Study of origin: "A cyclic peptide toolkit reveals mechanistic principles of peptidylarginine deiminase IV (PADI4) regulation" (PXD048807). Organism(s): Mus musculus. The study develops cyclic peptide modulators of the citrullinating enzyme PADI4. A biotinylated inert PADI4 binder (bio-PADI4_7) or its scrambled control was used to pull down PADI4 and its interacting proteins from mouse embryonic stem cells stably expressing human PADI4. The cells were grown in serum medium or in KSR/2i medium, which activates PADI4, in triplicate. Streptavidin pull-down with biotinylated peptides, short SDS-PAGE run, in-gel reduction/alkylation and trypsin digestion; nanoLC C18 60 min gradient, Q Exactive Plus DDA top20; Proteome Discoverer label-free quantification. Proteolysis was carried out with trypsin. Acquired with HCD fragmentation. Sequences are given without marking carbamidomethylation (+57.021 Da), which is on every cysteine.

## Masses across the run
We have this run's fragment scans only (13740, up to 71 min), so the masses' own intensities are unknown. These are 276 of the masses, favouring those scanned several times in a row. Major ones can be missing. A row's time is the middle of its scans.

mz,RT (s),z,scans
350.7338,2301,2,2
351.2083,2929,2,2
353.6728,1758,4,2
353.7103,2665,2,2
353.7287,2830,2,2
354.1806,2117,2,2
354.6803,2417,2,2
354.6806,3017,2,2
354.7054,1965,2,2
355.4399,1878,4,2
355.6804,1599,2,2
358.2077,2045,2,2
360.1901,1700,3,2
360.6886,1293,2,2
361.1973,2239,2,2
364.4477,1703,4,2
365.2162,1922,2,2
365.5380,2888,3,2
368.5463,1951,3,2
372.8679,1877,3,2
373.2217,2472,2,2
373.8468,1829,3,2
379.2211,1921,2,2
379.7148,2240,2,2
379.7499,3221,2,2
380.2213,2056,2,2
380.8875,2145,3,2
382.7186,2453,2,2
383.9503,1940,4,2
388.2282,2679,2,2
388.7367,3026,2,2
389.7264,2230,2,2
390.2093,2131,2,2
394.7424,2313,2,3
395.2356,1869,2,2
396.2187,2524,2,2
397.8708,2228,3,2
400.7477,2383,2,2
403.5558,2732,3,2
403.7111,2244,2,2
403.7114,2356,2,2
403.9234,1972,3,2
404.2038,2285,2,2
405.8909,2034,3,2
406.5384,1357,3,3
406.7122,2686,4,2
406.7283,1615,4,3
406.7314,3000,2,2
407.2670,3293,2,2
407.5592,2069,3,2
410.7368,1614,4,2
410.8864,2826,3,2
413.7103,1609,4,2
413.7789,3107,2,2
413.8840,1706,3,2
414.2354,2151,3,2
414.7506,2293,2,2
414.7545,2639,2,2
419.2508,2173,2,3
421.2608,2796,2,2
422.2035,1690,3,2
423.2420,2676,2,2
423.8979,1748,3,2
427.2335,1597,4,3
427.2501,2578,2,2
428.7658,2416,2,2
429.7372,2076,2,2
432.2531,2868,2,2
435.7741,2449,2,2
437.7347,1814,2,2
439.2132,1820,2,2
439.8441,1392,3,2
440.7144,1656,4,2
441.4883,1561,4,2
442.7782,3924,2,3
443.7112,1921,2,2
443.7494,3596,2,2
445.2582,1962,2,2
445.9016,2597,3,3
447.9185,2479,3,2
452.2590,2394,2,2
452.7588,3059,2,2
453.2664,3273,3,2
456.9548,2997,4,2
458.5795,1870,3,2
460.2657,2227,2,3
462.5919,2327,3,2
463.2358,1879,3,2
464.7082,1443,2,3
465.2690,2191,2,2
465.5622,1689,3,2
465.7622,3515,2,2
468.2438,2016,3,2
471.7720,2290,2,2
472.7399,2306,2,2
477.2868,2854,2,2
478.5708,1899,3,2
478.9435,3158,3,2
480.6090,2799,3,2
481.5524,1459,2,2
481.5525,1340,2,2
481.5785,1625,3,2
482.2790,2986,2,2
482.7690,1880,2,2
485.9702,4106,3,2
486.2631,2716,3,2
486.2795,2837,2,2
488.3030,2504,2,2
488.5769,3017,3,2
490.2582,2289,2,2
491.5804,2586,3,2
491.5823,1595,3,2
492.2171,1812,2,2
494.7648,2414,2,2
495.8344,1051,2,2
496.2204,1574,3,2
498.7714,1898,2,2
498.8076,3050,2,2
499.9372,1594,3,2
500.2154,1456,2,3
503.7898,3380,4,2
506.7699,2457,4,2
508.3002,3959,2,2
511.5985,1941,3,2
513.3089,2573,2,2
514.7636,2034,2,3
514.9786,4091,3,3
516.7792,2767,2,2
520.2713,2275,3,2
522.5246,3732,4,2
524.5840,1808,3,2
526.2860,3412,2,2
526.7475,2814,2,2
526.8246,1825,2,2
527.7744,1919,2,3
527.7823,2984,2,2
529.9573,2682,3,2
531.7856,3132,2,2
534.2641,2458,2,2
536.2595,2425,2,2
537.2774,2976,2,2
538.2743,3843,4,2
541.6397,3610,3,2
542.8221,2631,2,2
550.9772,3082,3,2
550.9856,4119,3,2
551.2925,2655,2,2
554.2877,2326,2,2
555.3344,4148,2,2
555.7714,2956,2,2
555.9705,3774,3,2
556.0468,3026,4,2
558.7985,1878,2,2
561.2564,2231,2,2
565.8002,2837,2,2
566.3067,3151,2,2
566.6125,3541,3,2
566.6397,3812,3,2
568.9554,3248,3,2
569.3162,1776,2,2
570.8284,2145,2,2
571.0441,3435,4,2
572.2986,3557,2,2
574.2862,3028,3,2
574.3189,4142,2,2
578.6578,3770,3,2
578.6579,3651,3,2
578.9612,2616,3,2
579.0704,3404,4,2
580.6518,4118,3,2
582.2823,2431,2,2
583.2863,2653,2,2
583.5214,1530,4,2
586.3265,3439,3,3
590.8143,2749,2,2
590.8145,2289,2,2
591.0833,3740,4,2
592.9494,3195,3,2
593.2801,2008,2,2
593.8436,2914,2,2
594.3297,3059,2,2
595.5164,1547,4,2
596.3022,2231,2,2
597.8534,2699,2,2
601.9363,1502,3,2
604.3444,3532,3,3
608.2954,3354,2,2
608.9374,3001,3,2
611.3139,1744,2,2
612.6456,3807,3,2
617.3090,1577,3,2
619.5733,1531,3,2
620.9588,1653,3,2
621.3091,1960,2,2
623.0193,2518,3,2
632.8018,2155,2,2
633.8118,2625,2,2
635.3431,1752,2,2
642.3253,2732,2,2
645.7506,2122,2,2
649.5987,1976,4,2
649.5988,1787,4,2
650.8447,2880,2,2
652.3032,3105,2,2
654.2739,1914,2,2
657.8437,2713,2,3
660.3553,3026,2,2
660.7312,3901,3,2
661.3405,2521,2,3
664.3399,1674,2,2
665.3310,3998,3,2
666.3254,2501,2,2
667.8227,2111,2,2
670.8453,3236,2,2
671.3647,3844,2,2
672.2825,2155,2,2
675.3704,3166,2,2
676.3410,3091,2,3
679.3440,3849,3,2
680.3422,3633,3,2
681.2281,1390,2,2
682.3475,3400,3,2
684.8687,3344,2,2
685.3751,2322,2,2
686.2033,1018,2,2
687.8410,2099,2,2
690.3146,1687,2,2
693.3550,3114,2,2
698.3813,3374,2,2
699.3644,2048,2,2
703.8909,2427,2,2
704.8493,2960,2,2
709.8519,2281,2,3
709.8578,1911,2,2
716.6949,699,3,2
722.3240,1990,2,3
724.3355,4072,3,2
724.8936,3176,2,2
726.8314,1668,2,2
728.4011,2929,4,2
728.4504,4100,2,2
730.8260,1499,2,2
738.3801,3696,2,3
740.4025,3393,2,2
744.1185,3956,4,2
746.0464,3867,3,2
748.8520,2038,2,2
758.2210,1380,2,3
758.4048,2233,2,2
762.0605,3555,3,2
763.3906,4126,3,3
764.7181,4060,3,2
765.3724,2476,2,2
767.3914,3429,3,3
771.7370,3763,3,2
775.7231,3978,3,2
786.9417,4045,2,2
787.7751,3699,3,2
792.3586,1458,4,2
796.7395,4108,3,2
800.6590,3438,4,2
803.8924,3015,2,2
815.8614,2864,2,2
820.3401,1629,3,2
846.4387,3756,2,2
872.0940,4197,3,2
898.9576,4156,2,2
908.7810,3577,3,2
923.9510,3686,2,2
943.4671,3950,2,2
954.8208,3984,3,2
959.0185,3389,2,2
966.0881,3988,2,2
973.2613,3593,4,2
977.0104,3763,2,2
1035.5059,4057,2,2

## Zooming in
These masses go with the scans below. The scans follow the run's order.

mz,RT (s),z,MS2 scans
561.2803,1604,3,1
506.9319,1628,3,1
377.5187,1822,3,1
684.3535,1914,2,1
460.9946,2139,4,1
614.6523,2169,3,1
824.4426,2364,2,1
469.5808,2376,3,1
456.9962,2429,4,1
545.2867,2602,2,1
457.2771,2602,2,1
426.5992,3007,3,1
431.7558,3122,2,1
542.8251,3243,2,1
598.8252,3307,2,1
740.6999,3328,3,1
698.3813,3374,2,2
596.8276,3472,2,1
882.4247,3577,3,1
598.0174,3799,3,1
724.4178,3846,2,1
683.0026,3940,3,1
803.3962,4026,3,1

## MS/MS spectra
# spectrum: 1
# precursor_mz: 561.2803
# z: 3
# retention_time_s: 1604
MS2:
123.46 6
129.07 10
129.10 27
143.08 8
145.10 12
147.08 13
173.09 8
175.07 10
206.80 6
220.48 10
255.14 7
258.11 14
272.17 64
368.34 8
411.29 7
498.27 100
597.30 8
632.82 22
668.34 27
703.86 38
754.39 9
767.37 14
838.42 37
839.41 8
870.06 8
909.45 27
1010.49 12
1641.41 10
Best candidate: SSTAAAQRPAAGDPEPR
How sure: 0.99
Assignments: 498.27 y4+ | 272.17 y2+ | 703.86 y14++ | 668.34 y13++ | 909.45 y9+ | 632.82 y12++ | 258.11 b3-H2O+ | 147.08 a2+ | 145.10 internal TA-CO | 175.07 b2+ | 129.07 internal AG | 754.39 y15++ | 597.30 y11++ | 143.08 internal AA | 173.09 internal TA | 255.14 y2-NH3+

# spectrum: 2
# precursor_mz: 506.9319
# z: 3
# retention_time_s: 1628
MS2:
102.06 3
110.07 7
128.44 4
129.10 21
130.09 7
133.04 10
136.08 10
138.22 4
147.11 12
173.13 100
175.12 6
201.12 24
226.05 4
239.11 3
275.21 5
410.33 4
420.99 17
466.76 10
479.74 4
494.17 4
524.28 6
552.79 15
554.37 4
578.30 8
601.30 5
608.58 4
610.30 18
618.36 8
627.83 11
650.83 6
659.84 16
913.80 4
Best candidate: SLVDGN[Deamidated]GEKPVM[Oxidation]KK
How sure: 0.98
Assignments: 173.13 a2+ | 201.12 b2+ | 129.10 y1-H2O+ | 610.30 y11++ | 659.84 y12++ | 552.79 y10++ | 147.11 y1+ | 627.83 y12-CH4SO++ | 466.76 y8++ | 578.30 y11-CH4SO++ | 618.36 y5+ | 130.09 y1-NH3+ | 650.83 y12-H2O++ | 524.28 y9++ | 275.21 y2+ | 601.30 y11-H2O++ | 554.37 y5-CH4SO+ | 102.06 imm E

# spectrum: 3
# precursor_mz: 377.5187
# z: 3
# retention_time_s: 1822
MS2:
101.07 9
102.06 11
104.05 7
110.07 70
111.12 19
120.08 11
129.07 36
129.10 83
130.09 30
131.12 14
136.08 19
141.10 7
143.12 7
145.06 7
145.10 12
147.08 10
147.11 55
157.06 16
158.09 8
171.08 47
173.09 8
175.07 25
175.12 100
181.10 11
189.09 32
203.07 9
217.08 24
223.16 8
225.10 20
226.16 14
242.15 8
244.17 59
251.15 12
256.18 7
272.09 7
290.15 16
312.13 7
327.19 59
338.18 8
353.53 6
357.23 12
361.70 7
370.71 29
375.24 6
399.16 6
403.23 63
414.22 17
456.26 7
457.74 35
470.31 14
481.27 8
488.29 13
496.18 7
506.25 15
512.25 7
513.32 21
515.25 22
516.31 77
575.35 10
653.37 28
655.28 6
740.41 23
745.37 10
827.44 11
Best candidate: TDSSSHLLDR
How sure: 0.99
Assignments: 175.12 y1+ | 516.31 y4+ | 110.07 imm H | 403.23 y3+ | 327.19 y5++ | 457.74 y8++ | 189.09 a2+ | 370.71 y6++ | 653.37 y5+ | 175.07 internal SS | 217.08 b2+ | 740.41 y6+ | 515.25 y9++ | 225.10 internal SH | 414.22 y7++ | 157.06 internal SS-H2O | 290.15 y2+ | 506.25 y9-H2O++ | 251.15 internal HL | 827.44 y7+ | 147.08 internal SS-CO | 203.07 internal DS | 223.16 internal HL-CO | 338.18 internal SHL | 158.09 y1-NH3+ | 361.70 y6-H2O++ | 312.13 internal SSH | 399.16 internal SSSH

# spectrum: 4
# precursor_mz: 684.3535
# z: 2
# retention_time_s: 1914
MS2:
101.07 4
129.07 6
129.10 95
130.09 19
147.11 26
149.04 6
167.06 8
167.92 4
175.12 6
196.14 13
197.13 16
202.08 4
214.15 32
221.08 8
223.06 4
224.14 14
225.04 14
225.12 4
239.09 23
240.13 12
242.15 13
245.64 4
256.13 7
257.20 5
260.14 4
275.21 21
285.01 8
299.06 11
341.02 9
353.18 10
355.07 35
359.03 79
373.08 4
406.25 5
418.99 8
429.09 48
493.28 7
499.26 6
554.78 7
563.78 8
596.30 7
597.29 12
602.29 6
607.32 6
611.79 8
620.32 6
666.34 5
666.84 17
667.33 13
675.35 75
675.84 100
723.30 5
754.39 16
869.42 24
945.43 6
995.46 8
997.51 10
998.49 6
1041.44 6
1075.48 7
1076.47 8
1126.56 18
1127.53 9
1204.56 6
Best candidate: QLEKDFNSMKK
How sure: 0.99
Assignments: 675.84 precursor-NH3++ | 129.10 y1-H2O+ | 675.35 precursor-H2O++ | 214.15 a2+ | 147.11 y1+ | 869.42 y7+ | 275.21 y2+ | 130.09 y1-NH3+ | 1126.56 y9+ | 754.39 y6+ | 224.14 b2-H2O+ | 242.15 b2+ | 597.29 b5-NH3+ | 997.51 y8+ | 353.18 b3-H2O+ | 563.78 y9++ | 1076.47 b9-NH3+ | 1075.48 b9-H2O+ | 596.30 b5-H2O+ | 554.78 y9-H2O++ | 493.28 y4+ | 607.32 y5+ | 620.32 y10++ | 1204.56 b10-NH3+ | 602.29 b10-H2O++ | 499.26 y8++ | 945.43 b8-NH3+ | 257.20 y2-H2O+ | 406.25 y3+ | 260.14 internal MK | 225.12 b2-NH3+ | 202.08 internal NS | 101.07 a1+

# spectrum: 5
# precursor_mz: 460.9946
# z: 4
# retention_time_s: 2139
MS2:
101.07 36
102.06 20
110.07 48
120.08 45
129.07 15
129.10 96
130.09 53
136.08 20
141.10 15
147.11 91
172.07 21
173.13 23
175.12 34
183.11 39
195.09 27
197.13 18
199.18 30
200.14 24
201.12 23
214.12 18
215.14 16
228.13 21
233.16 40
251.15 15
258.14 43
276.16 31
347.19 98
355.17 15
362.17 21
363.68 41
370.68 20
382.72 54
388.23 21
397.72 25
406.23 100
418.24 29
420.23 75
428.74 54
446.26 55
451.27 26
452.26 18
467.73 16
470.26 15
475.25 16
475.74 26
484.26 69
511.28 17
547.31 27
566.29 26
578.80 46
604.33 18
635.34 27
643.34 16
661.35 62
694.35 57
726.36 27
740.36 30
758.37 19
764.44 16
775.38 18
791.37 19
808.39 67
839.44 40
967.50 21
Best candidate: KAHLM[Oxidation]EIQVNGGTVAEK
How sure: 0.99
Assignments: 347.19 y3+ | 129.10 y1-H2O+ | 147.11 y1+ | 420.23 b7++ | 484.26 b8++ | 661.35 y7+ | 446.26 y4+ | 130.09 y1-NH3+ | 110.07 imm H | 258.14 y2-H2O+ | 363.68 b6++ | 839.44 b7+ | 183.11 b2-NH3+ | 101.07 imm Q | 276.16 y2+ | 547.31 y5+ | 726.36 b6+ | 475.74 b8-NH3++ | 200.14 b2+ | 173.13 internal TV-CO | 201.12 internal TV | 172.07 internal NG | 967.50 b8+ | 228.13 internal QV | 102.06 imm E | 758.37 y8-NH3+ | 604.33 y6+ | 775.38 y8+ | 214.12 internal VN | 643.34 y7-H2O+ | 475.25 b8-H2O++ | 470.26 internal EIQV | 251.15 internal HL | 355.17 b6-NH3++

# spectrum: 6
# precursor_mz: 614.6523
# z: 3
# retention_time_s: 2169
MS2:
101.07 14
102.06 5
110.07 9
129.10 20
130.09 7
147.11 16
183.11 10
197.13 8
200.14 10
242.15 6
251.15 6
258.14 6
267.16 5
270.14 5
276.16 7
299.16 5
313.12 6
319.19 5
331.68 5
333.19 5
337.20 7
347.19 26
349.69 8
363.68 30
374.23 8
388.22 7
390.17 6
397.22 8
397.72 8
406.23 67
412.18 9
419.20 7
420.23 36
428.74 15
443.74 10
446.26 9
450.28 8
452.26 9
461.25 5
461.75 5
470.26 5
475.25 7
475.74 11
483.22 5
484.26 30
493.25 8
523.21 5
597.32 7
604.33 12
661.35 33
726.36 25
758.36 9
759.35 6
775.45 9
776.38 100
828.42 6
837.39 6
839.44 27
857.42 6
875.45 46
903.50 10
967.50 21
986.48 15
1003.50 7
Against scan 5, the neutral mass is about 0.99 Da heavier. Shared peaks include that scan's b8+, b8++, y1+, y2+, y3+, y4+, y6+ and y7+. Moved by the same mass: scan 5's y8+ to 776.38.
Best candidate: KAHLM[Oxidation]EIQVN[Deamidated]GGTVAEK
How sure: 0.99
Assignments: 776.38 y8+ | 875.45 y9+ | 420.23 b7++ | 661.35 y7+ | 484.26 b8++ | 363.68 b6++ | 839.44 b7+ | 347.19 y3+ | 726.36 b6+ | 967.50 b8+ | 129.10 y1-H2O+ | 147.11 y1+ | 986.48 y10-NH3+ | 101.07 imm Q | 604.33 y6+ | 475.74 b8-NH3++ | 903.50 b8-CH4SO+ | 183.11 b2-NH3+ | 200.14 b2+ | 758.36 y8-H2O+ | 446.26 y4+ | 110.07 imm H | 450.28 b4+ | 493.25 y10-H2O++ | 1003.50 y10+ | 130.09 y1-NH3+ | 276.16 y2+ | 597.32 b5+ | 475.25 b8-H2O++ | 337.20 b3+ | 258.14 y2-H2O+ | 857.42 y16++ | 242.15 internal IQ | 390.17 internal LM[Oxidation]E | 759.35 y8-NH3+ | 251.15 internal HL | 470.26 internal EIQV | 299.16 b5++ | 102.06 imm E | 319.19 b3-H2O+

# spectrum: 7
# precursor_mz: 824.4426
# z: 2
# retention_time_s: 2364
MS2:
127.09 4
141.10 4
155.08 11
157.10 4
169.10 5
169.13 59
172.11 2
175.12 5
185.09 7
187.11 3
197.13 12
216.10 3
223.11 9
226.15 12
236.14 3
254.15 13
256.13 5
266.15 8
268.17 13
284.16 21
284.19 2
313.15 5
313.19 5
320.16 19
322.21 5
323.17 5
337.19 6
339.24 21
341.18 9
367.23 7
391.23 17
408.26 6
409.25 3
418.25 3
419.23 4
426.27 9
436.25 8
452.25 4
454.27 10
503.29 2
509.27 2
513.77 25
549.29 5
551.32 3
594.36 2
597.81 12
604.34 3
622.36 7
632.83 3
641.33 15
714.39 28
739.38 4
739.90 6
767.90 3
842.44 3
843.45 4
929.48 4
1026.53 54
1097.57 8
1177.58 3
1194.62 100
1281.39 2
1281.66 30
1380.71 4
Best candidate: LGPVSPAPSQPNSQIR
How sure: 0.99
Assignments: 1194.62 y11+ | 169.13 internal PV-CO | 1026.53 y9+ | 1281.66 y12+ | 714.39 y6+ | 513.77 y9++ | 339.24 a4+ | 284.16 internal PVS | 641.33 y12++ | 268.17 b3+ | 254.15 internal GPV | 597.81 y11++ | 197.13 internal PV | 155.08 internal GP | 454.27 b5+ | 426.27 a5+ | 341.18 internal GPVS | 1097.57 y10+ | 436.25 b5-H2O+ | 266.15 internal PAP | 622.36 b7+ | 185.09 internal SP | 367.23 b4+ | 175.12 y1+ | 313.15 internal PSQ | 256.13 internal SPA | 169.10 internal PA | 549.29 y10++ | 1380.71 y13+ | 929.48 y8+ | 127.09 internal GP-CO | 141.10 internal PA-CO | 452.25 internal PVSPA | 157.10 internal SP-CO | 767.90 y15++ | 842.44 y7+ | 187.11 internal VS | 216.10 internal SQ | 551.32 b6+ | 503.29 y4+ | 594.36 a7+

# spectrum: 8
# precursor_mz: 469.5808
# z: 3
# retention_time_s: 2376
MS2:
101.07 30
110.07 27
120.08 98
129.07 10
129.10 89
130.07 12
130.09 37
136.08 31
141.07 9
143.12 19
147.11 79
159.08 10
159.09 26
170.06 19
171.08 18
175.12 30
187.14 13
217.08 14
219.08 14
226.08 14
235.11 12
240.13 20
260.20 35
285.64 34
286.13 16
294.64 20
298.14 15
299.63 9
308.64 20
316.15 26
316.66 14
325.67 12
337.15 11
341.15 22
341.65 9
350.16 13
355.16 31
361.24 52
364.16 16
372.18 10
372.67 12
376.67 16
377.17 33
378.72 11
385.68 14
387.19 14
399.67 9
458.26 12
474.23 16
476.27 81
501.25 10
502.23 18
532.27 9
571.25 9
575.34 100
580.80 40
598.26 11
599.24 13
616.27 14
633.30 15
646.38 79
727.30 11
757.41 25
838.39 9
Best candidate: QKDFNQAVDTLK
How sure: 0.99
Assignments: 575.34 y5+ | 120.08 b2-H2O++ | 129.10 y1-H2O+ | 476.27 y4+ | 646.38 y6+ | 147.11 y1+ | 361.24 y3+ | 130.09 y1-NH3+ | 260.20 y2+ | 355.16 b3-NH3+ | 101.07 a1+ | 316.15 internal VDT | 757.41 y7-NH3+ | 240.13 b2-NH3+ | 308.64 b5-NH3++ | 502.23 b4-NH3+ | 633.30 b5+ | 298.14 internal VDT-H2O | 387.19 internal AVDT | 217.08 internal DT | 616.27 b5-NH3+ | 372.67 b6-NH3++ | 458.26 y4-H2O+ | 378.72 y7-H2O++ | 501.25 b4-H2O+

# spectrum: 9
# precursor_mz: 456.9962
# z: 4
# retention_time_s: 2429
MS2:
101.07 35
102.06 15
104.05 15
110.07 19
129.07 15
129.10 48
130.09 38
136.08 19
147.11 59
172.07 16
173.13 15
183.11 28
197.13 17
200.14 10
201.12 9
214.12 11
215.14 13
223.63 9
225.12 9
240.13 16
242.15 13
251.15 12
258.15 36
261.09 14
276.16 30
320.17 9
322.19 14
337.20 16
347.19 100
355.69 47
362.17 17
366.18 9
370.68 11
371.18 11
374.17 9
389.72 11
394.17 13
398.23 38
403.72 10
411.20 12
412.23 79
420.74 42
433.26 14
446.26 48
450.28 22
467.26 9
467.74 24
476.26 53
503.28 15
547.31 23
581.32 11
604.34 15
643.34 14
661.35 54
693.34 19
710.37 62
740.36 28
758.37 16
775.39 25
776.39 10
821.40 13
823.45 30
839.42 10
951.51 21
Against scan 5, the neutral mass is about 15.99 Da lighter. Recurring here: that scan's y1+, y2+, y3+, y4+, y5+, y6+, y7+ and y8+. Shifted by that mass, divided by the ion's charge: that scan's b6+ to 710.37, b6++ to 355.69, b7+ to 823.45, b7++ to 412.23, b8+ to 951.51.
Best candidate: KAHLMEIQVNGGTVAEK
How sure: 0.99
Assignments: 347.19 y3+ | 412.23 b7++ | 710.37 b6+ | 147.11 y1+ | 661.35 y7+ | 476.26 b8++ | 129.10 y1-H2O+ | 446.26 y4+ | 355.69 b6++ | 130.09 y1-NH3+ | 258.15 y2-H2O+ | 101.07 imm Q | 823.45 b7+ | 276.16 y2+ | 183.11 b2-NH3+ | 775.39 y8+ | 467.74 b8-NH3++ | 547.31 y5+ | 450.28 b4+ | 951.51 b8+ | 110.07 imm H | 693.34 b6-NH3+ | 758.37 y8-NH3+ | 172.07 internal NG | 337.20 b3+ | 104.05 imm M | 604.34 y6+ | 173.13 internal TV-CO | 102.06 imm E | 433.26 b4-NH3+ | 322.19 internal AHL | 643.34 y7-H2O+ | 261.09 internal ME | 242.15 internal IQ | 251.15 internal HL | 581.32 b5+ | 214.12 internal VN | 200.14 b2+ | 403.72 b7-NH3++ | 320.17 b3-NH3+ | 467.26 b8-H2O++ | 374.17 internal LME | 201.12 internal TV | 223.63 y4++

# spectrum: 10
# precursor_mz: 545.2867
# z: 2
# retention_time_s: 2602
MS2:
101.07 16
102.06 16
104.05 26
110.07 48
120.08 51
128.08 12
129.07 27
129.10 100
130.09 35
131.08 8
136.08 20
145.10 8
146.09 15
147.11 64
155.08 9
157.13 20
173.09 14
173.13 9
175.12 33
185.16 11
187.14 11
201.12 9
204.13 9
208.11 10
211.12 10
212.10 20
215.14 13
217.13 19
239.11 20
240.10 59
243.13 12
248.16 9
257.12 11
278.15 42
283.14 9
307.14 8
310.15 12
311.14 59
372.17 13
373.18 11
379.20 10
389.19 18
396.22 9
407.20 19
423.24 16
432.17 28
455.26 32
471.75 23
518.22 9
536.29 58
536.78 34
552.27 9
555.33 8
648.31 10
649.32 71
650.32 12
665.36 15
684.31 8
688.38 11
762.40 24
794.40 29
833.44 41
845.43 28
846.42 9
Best candidate: QQAILEEMK
How sure: 0.99
Assignments: 129.10 y1-H2O+ | 649.32 y5+ | 147.11 y1+ | 240.10 b2-NH3+ | 311.14 b3-NH3+ | 278.15 y2+ | 833.44 y7+ | 130.09 y1-NH3+ | 794.40 b7-H2O+ | 104.05 imm M | 762.40 y6+ | 239.11 b2-H2O+ | 407.20 y3+ | 389.19 y3-H2O+ | 423.24 b4-H2O+ | 101.07 a1+ | 102.06 imm E | 665.36 b6-H2O+ | 215.14 internal LE-CO | 372.17 internal LEE | 310.15 b3-H2O+ | 243.13 internal LE | 257.12 b2+ | 518.22 y4-H2O+

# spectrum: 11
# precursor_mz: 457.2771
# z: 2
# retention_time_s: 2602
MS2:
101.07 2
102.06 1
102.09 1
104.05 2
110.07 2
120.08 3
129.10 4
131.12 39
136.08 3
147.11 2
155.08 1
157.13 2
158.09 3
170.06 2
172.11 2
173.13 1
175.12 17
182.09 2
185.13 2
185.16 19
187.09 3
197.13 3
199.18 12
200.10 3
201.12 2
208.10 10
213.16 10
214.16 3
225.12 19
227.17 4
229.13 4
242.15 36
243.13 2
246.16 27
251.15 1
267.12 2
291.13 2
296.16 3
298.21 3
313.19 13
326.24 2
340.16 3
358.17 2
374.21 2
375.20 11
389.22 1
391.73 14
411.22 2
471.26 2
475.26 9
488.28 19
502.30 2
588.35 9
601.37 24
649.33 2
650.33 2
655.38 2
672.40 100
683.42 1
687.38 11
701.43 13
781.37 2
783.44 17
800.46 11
Best candidate: LQALLEAR
How sure: 0.99
Assignments: 672.40 y6+ | 242.15 b2+ | 246.16 y2+ | 601.37 y5+ | 488.28 y4+ | 225.12 b2-NH3+ | 175.12 y1+ | 783.44 y7-NH3+ | 391.73 y7-H2O++ | 313.19 b3+ | 199.18 internal LL-CO | 800.46 y7+ | 375.20 y3+ | 227.17 internal LL | 229.13 y2-NH3+ | 158.09 y1-NH3+ | 214.16 a2+ | 200.10 internal QA | 296.16 b3-NH3+ | 298.21 internal ALL | 243.13 internal LE | 655.38 y6-NH3+ | 157.13 internal AL-CO | 185.13 internal AL | 471.26 y4-NH3+ | 101.07 imm Q | 172.11 internal QA-CO | 358.17 y3-NH3+ | 102.06 imm E

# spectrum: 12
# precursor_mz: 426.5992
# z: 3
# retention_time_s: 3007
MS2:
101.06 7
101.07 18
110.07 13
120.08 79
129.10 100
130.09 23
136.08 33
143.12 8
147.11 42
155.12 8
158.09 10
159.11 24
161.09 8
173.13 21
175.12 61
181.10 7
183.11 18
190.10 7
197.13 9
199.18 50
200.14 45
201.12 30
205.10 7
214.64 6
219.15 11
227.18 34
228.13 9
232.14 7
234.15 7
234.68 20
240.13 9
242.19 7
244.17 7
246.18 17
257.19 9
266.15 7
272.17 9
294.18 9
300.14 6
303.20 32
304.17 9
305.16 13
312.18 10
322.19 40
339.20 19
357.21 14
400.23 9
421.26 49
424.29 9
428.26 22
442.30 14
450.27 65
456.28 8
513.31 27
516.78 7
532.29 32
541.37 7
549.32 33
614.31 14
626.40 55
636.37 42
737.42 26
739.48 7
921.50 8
Best candidate: LKTVVTSVFGVK
How sure: 0.99
Assignments: 129.10 y1-H2O+ | 120.08 imm F | 450.27 y4+ | 147.11 y1+ | 636.37 y6+ | 303.20 y3+ | 737.42 y7+ | 130.09 y1-NH3+ | 246.18 y2+ | 442.30 b4+ | 304.17 internal VFG | 424.29 b4-H2O+ | 242.19 b2+ | 541.37 b5+

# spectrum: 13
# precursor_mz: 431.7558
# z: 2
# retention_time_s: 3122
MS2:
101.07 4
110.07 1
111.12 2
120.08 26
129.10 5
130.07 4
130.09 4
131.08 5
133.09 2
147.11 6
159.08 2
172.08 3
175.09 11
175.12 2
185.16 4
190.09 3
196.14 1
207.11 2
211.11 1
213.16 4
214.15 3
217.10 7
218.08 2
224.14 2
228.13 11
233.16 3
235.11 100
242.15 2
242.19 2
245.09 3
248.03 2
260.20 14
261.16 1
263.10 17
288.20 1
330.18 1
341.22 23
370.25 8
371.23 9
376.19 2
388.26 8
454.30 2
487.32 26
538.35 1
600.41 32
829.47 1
Best candidate: DFLVQIK
How sure: 0.99
Assignments: 235.11 a2+ | 600.41 y5+ | 487.32 y4+ | 120.08 imm F | 341.22 internal LVQ | 263.10 b2+ | 260.20 y2+ | 228.13 internal VQ | 371.23 y3-NH3+ | 388.26 y3+ | 370.25 y3-H2O+ | 147.11 y1+ | 129.10 y1-H2O+ | 213.16 internal LV | 185.16 internal LV-CO | 101.07 imm Q | 130.09 y1-NH3+ | 245.09 b2-H2O+ | 233.16 internal FL-CO | 214.15 internal QI-CO | 376.19 b3+ | 242.15 internal QI | 454.30 internal LVQI | 242.19 y2-H2O+ | 261.16 internal FL

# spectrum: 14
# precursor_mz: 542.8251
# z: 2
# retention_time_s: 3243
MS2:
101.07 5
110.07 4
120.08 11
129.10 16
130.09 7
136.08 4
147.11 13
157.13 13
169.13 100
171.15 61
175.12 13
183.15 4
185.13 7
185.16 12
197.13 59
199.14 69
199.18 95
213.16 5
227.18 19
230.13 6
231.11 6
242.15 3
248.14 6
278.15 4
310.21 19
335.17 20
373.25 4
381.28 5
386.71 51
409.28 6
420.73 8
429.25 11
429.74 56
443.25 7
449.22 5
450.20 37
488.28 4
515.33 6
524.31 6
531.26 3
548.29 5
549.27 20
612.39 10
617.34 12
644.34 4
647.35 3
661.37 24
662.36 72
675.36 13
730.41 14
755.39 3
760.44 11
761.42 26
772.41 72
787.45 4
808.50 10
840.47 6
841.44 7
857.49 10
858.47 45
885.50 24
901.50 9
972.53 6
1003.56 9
Best candidate: LLQLEDVVR
How sure: 0.70
Other candidates: VVLPCNLLR as its M+1 isotope 0.10
More than one sequence is compatible with the scan.
Assignments (top candidate): 199.18 a2+ | 429.74 y7++ | 858.47 y7+ | 227.18 b2+ | 730.41 y6+ | 175.12 y1+ | 420.73 y7-H2O++ | 841.44 y7-NH3+ | 840.47 y7-H2O+ | 101.07 imm Q | 488.28 y4+ | 373.25 y3+

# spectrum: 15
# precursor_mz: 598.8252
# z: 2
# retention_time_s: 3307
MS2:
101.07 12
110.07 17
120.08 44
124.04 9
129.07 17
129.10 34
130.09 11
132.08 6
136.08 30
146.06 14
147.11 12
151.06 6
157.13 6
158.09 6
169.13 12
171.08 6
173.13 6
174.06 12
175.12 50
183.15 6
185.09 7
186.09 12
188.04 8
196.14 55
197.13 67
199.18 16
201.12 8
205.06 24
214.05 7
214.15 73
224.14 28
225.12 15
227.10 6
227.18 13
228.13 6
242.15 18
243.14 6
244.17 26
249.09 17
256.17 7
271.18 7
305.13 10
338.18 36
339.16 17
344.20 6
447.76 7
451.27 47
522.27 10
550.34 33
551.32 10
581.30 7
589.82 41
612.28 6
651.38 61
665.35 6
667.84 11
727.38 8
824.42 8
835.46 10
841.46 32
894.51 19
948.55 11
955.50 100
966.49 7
Best candidate: QINW[Trp->Kynurenin]TVLYR
How sure: 0.90
Assignments: 955.50 y7+ | 214.15 a2+ | 651.38 y5+ | 175.12 y1+ | 451.27 y3+ | 589.82 precursor-H2O++ | 338.18 y2+ | 550.34 y4+ | 841.46 y6+ | 136.08 imm Y | 224.14 b2-H2O+ | 242.15 b2+ | 225.12 b2-NH3+ | 101.07 a1+ | 305.13 internal NW[Trp->Kynurenin] | 824.42 y6-NH3+ | 201.12 internal TV | 228.13 internal IN | 173.13 internal TV-CO | 158.09 y1-NH3+

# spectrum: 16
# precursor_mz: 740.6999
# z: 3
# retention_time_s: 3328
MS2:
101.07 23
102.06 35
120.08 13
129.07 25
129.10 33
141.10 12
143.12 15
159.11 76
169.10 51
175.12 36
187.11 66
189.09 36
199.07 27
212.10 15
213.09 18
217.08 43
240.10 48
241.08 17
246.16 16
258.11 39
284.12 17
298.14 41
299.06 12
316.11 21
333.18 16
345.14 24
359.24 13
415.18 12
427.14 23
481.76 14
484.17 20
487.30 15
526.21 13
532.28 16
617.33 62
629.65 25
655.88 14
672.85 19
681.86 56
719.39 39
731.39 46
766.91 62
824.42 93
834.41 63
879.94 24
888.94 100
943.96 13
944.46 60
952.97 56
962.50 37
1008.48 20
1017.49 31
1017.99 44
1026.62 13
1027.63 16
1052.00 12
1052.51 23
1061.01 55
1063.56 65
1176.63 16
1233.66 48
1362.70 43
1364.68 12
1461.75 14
Best candidate: VSEQEDAVEGLTKDTMQLAR
How sure: 0.99
Assignments: 888.94 y16++ | 824.42 y15++ | 159.11 a2+ | 187.11 b2+ | 1063.56 y9+ | 834.41 y7+ | 617.33 y11++ | 766.91 y14++ | 944.46 y17-NH3++ | 681.86 y12++ | 952.97 y17++ | 1061.01 y19++ | 169.10 b2-H2O+ | 240.10 internal EQ-H2O | 1233.66 y11+ | 731.39 y13++ | 1017.99 y18++ iso1 | 1362.70 y12+ | 217.08 internal SE | 298.14 b3-H2O+ | 719.39 y6+ | 258.11 internal EQ | 962.50 y8+ | 189.09 internal SE-CO | 175.12 y1+ | 102.06 imm E | 1017.49 y18++ | 199.07 internal SE-H2O | 345.14 internal SEQ | 879.94 y16-H2O++ | 1052.51 y19-H2O++ iso1 | 101.07 imm Q | 316.11 internal EDA | 1008.48 y18-H2O++ | 672.85 y12-H2O++ | 1176.63 y10+ | 246.16 y2+ | 532.28 y9++ | 487.30 y4+ | 481.76 y8++ | 943.96 y17-H2O++ | 359.24 y3+ | 415.18 internal EDAV | 1052.00 y19-H2O++

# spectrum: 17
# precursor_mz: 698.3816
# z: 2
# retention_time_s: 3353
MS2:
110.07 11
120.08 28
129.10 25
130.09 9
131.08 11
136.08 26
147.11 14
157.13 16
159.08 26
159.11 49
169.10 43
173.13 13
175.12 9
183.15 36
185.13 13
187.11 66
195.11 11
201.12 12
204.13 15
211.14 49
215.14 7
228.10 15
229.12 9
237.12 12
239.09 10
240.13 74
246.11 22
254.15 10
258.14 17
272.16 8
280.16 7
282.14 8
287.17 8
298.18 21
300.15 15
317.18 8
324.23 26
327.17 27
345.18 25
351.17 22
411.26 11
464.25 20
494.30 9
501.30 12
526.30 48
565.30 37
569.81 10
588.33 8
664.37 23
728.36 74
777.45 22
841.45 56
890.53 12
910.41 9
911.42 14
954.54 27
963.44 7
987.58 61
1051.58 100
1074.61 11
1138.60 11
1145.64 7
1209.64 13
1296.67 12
Best candidate: VSASPLLYTLM[Oxidation]GK
How sure: 0.99
Assignments: 1051.58 y9+ | 728.36 y6+ | 240.13 b3-H2O+ | 187.11 b2+ | 987.58 y9-CH4SO+ | 841.45 y7+ | 159.11 a2+ | 211.14 internal PL | 526.30 y9++ | 169.10 b2-H2O+ | 565.30 y5+ | 183.15 internal PL-CO | 327.17 b4-H2O+ | 954.54 y8+ | 159.08 internal SA | 324.23 internal PLL | 136.08 imm Y | 129.10 y1-H2O+ | 345.18 b4+ | 664.37 y6-CH4SO+ | 351.17 y3+ | 777.45 y7-CH4SO+ | 246.11 internal SAS | 298.18 internal SPL | 464.25 y4+ | 258.14 b3+ | 204.13 y2+ | 228.10 internal SAS-H2O | 147.11 y1+ | 1209.64 y11+ | 1296.67 y12+ | 501.30 y5-CH4SO+ | 131.08 internal SA-CO | 411.26 internal SPLL | 569.81 y10++ | 494.30 y9-CH4SO++ | 130.09 y1-NH3+ | 317.18 a4+ | 588.33 internal PLLYT | 287.17 y3-CH4SO+ | 215.14 internal TL | 280.16 internal SPL-H2O

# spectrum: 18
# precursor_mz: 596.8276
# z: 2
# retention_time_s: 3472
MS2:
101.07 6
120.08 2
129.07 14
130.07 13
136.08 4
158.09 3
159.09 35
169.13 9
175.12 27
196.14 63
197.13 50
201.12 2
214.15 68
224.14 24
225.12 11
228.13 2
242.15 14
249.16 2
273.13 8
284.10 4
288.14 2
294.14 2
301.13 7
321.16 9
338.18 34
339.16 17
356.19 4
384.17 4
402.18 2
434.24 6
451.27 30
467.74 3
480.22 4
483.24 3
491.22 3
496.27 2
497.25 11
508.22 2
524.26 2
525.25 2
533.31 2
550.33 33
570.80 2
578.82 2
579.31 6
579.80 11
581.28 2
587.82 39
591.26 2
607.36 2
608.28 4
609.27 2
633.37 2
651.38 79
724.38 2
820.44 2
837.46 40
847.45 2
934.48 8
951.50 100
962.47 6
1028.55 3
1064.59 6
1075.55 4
Relative to scan 15, the neutral mass is about 4.00 Da lighter. Recurring here: that scan's b2+, y1+, y2+, y3+, y4+ and y5+. Shifted by that mass: scan 15's y6+ to 837.46, y7+ to 951.50.
Best candidate: QINWTVLYR
How sure: 0.99
Assignments: 951.50 y7+ | 651.38 y5+ | 214.15 a2+ | 837.46 y6+ | 587.82 precursor-H2O++ | 159.09 imm W | 338.18 y2+ | 550.33 y4+ | 451.27 y3+ | 175.12 y1+ | 224.14 b2-H2O+ | 339.16 b3-NH3+ | 242.15 b2+ | 225.12 b2-NH3+ | 321.16 y2-NH3+ | 273.13 internal NW-CO | 934.48 y7-NH3+ | 301.13 internal NW | 1064.59 y8+ | 434.24 y3-NH3+ | 101.07 a1+ | 136.08 imm Y | 356.19 b3+ | 384.17 internal NWT-H2O | 467.74 y7-NH3++ | 158.09 y1-NH3+ | 228.13 internal IN | 525.25 b4-NH3+ | 633.37 y5-H2O+ | 820.44 y6-NH3+ | 524.26 b4-H2O+ | 402.18 internal NWT | 288.14 internal WT | 201.12 internal TV | 533.31 y4-NH3+ | 724.38 b6-H2O+

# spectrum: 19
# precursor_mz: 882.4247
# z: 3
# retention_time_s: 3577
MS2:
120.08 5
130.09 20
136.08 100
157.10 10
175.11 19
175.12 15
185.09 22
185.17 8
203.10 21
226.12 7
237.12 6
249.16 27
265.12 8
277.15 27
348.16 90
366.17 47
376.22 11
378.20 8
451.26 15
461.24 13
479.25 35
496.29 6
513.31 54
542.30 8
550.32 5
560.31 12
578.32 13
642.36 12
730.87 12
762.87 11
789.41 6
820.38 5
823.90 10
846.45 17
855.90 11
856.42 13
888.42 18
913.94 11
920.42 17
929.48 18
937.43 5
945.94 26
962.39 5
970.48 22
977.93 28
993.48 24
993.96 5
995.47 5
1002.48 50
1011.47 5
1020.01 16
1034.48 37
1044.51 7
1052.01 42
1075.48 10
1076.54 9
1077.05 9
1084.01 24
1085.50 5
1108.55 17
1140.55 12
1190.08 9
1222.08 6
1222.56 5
Best candidate: TTYLVLDEADRM[Oxidation]LDM[Oxidation]GFEPQIR
How sure: 0.99
Assignments: 136.08 imm Y | 348.16 b3-H2O+ | 513.31 y4+ | 1002.48 y17-CH4SO++ | 366.17 b3+ | 1052.01 y18-CH4SO++ | 1034.48 y17++ | 479.25 b4+ | 977.93 y16++ | 277.15 internal YL | 249.16 internal YL-CO | 945.94 y16-CH4SO++ | 1084.01 y18++ | 993.48 y8+ | 185.09 b2-H2O+ | 203.10 b2+ | 175.11 a2+ | 929.48 y8-CH4SO+ | 888.42 y15-CH4SO++ | 920.42 y15++ | 846.45 y7+ | 1108.55 y19-CH4SO++ | 175.12 y1+ | 451.26 a4+ | 461.24 b4-H2O+ | 578.32 b5+ | 560.31 b5-H2O+ | 730.87 y12-CH4SO++ | 642.36 y5+ | 1140.55 y19++ | 376.22 internal YLV | 855.90 y14++ | 762.87 y12++ | 823.90 y14-CH4SO++ | 1190.08 y20-CH4SO++ | 378.20 internal TYL | 265.12 internal TY | 226.12 internal PQ | 1044.51 y9-CH4SO+ | 237.12 internal TY-CO | 789.41 y6+ | 496.29 y4-NH3+ | 1222.08 y20++ | 550.32 a5+ | 820.38 y13++ | 120.08 imm F

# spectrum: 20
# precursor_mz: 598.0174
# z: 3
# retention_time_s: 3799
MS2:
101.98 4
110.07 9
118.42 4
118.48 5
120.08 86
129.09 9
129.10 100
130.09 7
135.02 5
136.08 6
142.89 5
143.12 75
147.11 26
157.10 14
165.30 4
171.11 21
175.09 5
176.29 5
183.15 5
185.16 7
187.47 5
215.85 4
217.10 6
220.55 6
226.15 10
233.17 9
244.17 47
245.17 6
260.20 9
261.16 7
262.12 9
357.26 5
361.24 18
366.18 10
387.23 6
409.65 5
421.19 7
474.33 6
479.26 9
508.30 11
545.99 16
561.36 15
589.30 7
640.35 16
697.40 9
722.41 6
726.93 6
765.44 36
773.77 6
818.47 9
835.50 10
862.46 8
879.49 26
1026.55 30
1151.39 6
Best candidate: GVPSKFELVIDHLIPK
How sure: 0.90
Assignments: 129.10 a2+ | 120.08 imm F | 244.17 y2+ | 147.11 y1+ | 545.99 y14+++ | 157.10 b2+ | 226.15 a3+ | 835.50 y7+ | 366.18 internal IDH | 479.26 internal IDHL | 110.07 imm H | 589.30 internal PSKFE | 130.09 y1-NH3+ | 722.41 y6+ | 357.26 y3+
Likely co-fragmented peptide: GIFNGFSITLK, 2+, precursor 598.84. Ions: 171.11 b2+ | 260.20 y2+ | 361.24 y3+ | 474.33 y4+ | 561.36 y5+ | 879.49 y8+

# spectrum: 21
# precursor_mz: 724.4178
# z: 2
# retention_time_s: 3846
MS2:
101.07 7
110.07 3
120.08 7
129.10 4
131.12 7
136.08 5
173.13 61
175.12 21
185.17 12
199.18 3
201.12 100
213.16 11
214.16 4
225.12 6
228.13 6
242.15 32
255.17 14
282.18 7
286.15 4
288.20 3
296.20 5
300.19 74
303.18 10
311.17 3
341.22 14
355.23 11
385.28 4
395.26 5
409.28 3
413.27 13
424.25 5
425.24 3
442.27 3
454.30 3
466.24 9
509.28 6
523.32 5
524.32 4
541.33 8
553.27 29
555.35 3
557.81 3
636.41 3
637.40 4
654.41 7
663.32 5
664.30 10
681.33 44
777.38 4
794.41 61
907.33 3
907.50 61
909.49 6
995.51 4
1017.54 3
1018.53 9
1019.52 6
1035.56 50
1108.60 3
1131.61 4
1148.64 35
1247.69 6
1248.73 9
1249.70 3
Best candidate: SLVLQLIQSYQR
How sure: 0.99
Assignments: 201.12 b2+ | 300.19 b3+ | 907.50 y7+ | 794.41 y6+ | 173.13 a2+ | 1035.56 y8+ | 681.33 y5+ | 1148.64 y9+ | 242.15 internal LQ | 553.27 y4+ | 175.12 y1+ | 341.22 internal VLQ | 413.27 b4+ | 185.17 internal LV-CO | 355.23 internal LQL | 213.16 internal LV | 303.18 y2+ | 664.30 y5-NH3+ | 466.24 y3+ | 1018.53 y8-NH3+ | 541.33 b5+ | 654.41 b6+ | 101.07 imm Q | 282.18 b3-H2O+ | 509.28 y8-H2O++ | 523.32 b5-H2O+ | 663.32 y5-H2O+ | 395.26 b4-H2O+ | 136.08 imm Y | 286.15 y2-NH3+ | 1131.61 y9-NH3+ | 385.28 a4+ | 777.38 y6-NH3+ | 214.16 internal LQ-CO | 1017.54 y8-H2O+ | 636.41 b6-H2O+ | 454.30 internal LVLQ | 442.27 internal LIQS

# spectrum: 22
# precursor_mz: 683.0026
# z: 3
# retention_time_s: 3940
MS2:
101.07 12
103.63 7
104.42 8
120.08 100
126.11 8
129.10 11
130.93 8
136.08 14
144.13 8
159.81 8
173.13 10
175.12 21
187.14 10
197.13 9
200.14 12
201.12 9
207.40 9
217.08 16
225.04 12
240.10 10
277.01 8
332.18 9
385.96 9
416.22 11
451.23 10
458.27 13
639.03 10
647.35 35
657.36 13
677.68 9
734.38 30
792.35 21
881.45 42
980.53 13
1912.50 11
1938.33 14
Best candidate: SEAKDNFFQVFSPVFER
How sure: 0.99
Assignments: 120.08 imm F | 881.45 y7+ | 647.35 y5+ | 734.38 y6+ | 792.35 b7+ | 175.12 y1+ | 217.08 b2+ | 101.07 imm Q | 200.14 internal AK | 451.23 y3+ | 197.13 internal PV

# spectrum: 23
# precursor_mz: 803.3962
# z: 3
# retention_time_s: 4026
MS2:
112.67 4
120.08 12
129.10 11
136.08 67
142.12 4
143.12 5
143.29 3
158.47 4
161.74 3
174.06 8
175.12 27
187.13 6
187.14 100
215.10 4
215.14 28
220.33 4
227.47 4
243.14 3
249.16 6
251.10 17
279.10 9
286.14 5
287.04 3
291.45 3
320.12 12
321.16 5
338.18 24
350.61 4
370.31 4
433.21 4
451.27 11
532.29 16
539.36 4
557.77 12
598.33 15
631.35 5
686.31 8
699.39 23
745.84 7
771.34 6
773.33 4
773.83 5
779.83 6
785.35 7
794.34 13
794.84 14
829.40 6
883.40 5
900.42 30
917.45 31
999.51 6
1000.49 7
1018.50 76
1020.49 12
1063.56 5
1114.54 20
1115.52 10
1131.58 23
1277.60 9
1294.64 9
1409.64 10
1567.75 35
Best candidate: TIENKQDAVDYLTW[Dioxidation]TFLYR
How sure: 0.90
Assignments: 187.14 a2+ | 1018.50 y7+ | 136.08 imm Y | 917.45 y6+ | 215.14 b2+ | 175.12 y1+ | 338.18 y2+ | 1131.58 y8+ | 699.39 y5+ | 1114.54 b10+ | 251.10 internal DY-CO | 598.33 y4+ | 557.77 b10++ | 320.12 internal TW[Dioxidation] | 120.08 imm F | 451.27 y3+ | 279.10 internal DY | 1294.64 y9+ | 1277.60 b11+ | 1000.49 y7-H2O+ | 999.51 b9+ | 829.40 b7+ | 321.16 y2-NH3+ | 286.14 internal DAV | 215.10 internal VD | 433.21 internal LTW[Dioxidation] | 243.14 internal NK

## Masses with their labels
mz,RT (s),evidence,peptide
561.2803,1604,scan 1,SSTAAAQRPAAGDPEPR
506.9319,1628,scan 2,SLVDGN[Deamidated]GEKPVM[Oxidation]KK
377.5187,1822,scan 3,TDSSSHLLDR
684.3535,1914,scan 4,QLEKDFNSMKK
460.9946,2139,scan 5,KAHLM[Oxidation]EIQVNGGTVAEK
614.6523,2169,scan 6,KAHLM[Oxidation]EIQVN[Deamidated]GGTVAEK
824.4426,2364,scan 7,LGPVSPAPSQPNSQIR
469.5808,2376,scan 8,QKDFNQAVDTLK
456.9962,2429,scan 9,KAHLMEIQVNGGTVAEK
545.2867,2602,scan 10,QQAILEEMK
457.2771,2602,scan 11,LQALLEAR
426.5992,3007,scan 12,LKTVVTSVFGVK
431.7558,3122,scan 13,DFLVQIK
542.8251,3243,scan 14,LLQLEDVVR (uncertain)
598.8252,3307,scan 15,QINW[Trp->Kynurenin]TVLYR
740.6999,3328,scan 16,VSEQEDAVEGLTKDTMQLAR
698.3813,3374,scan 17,VSASPLLYTLM[Oxidation]GK
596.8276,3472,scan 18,QINWTVLYR
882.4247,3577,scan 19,TTYLVLDEADRM[Oxidation]LDM[Oxidation]GFEPQIR
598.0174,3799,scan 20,GVPSKFELVIDHLIPK
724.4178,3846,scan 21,SLVLQLIQSYQR
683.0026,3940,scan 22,SEAKDNFFQVFSPVFER
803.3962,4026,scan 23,TIENKQDAVDYLTW[Dioxidation]TFLYR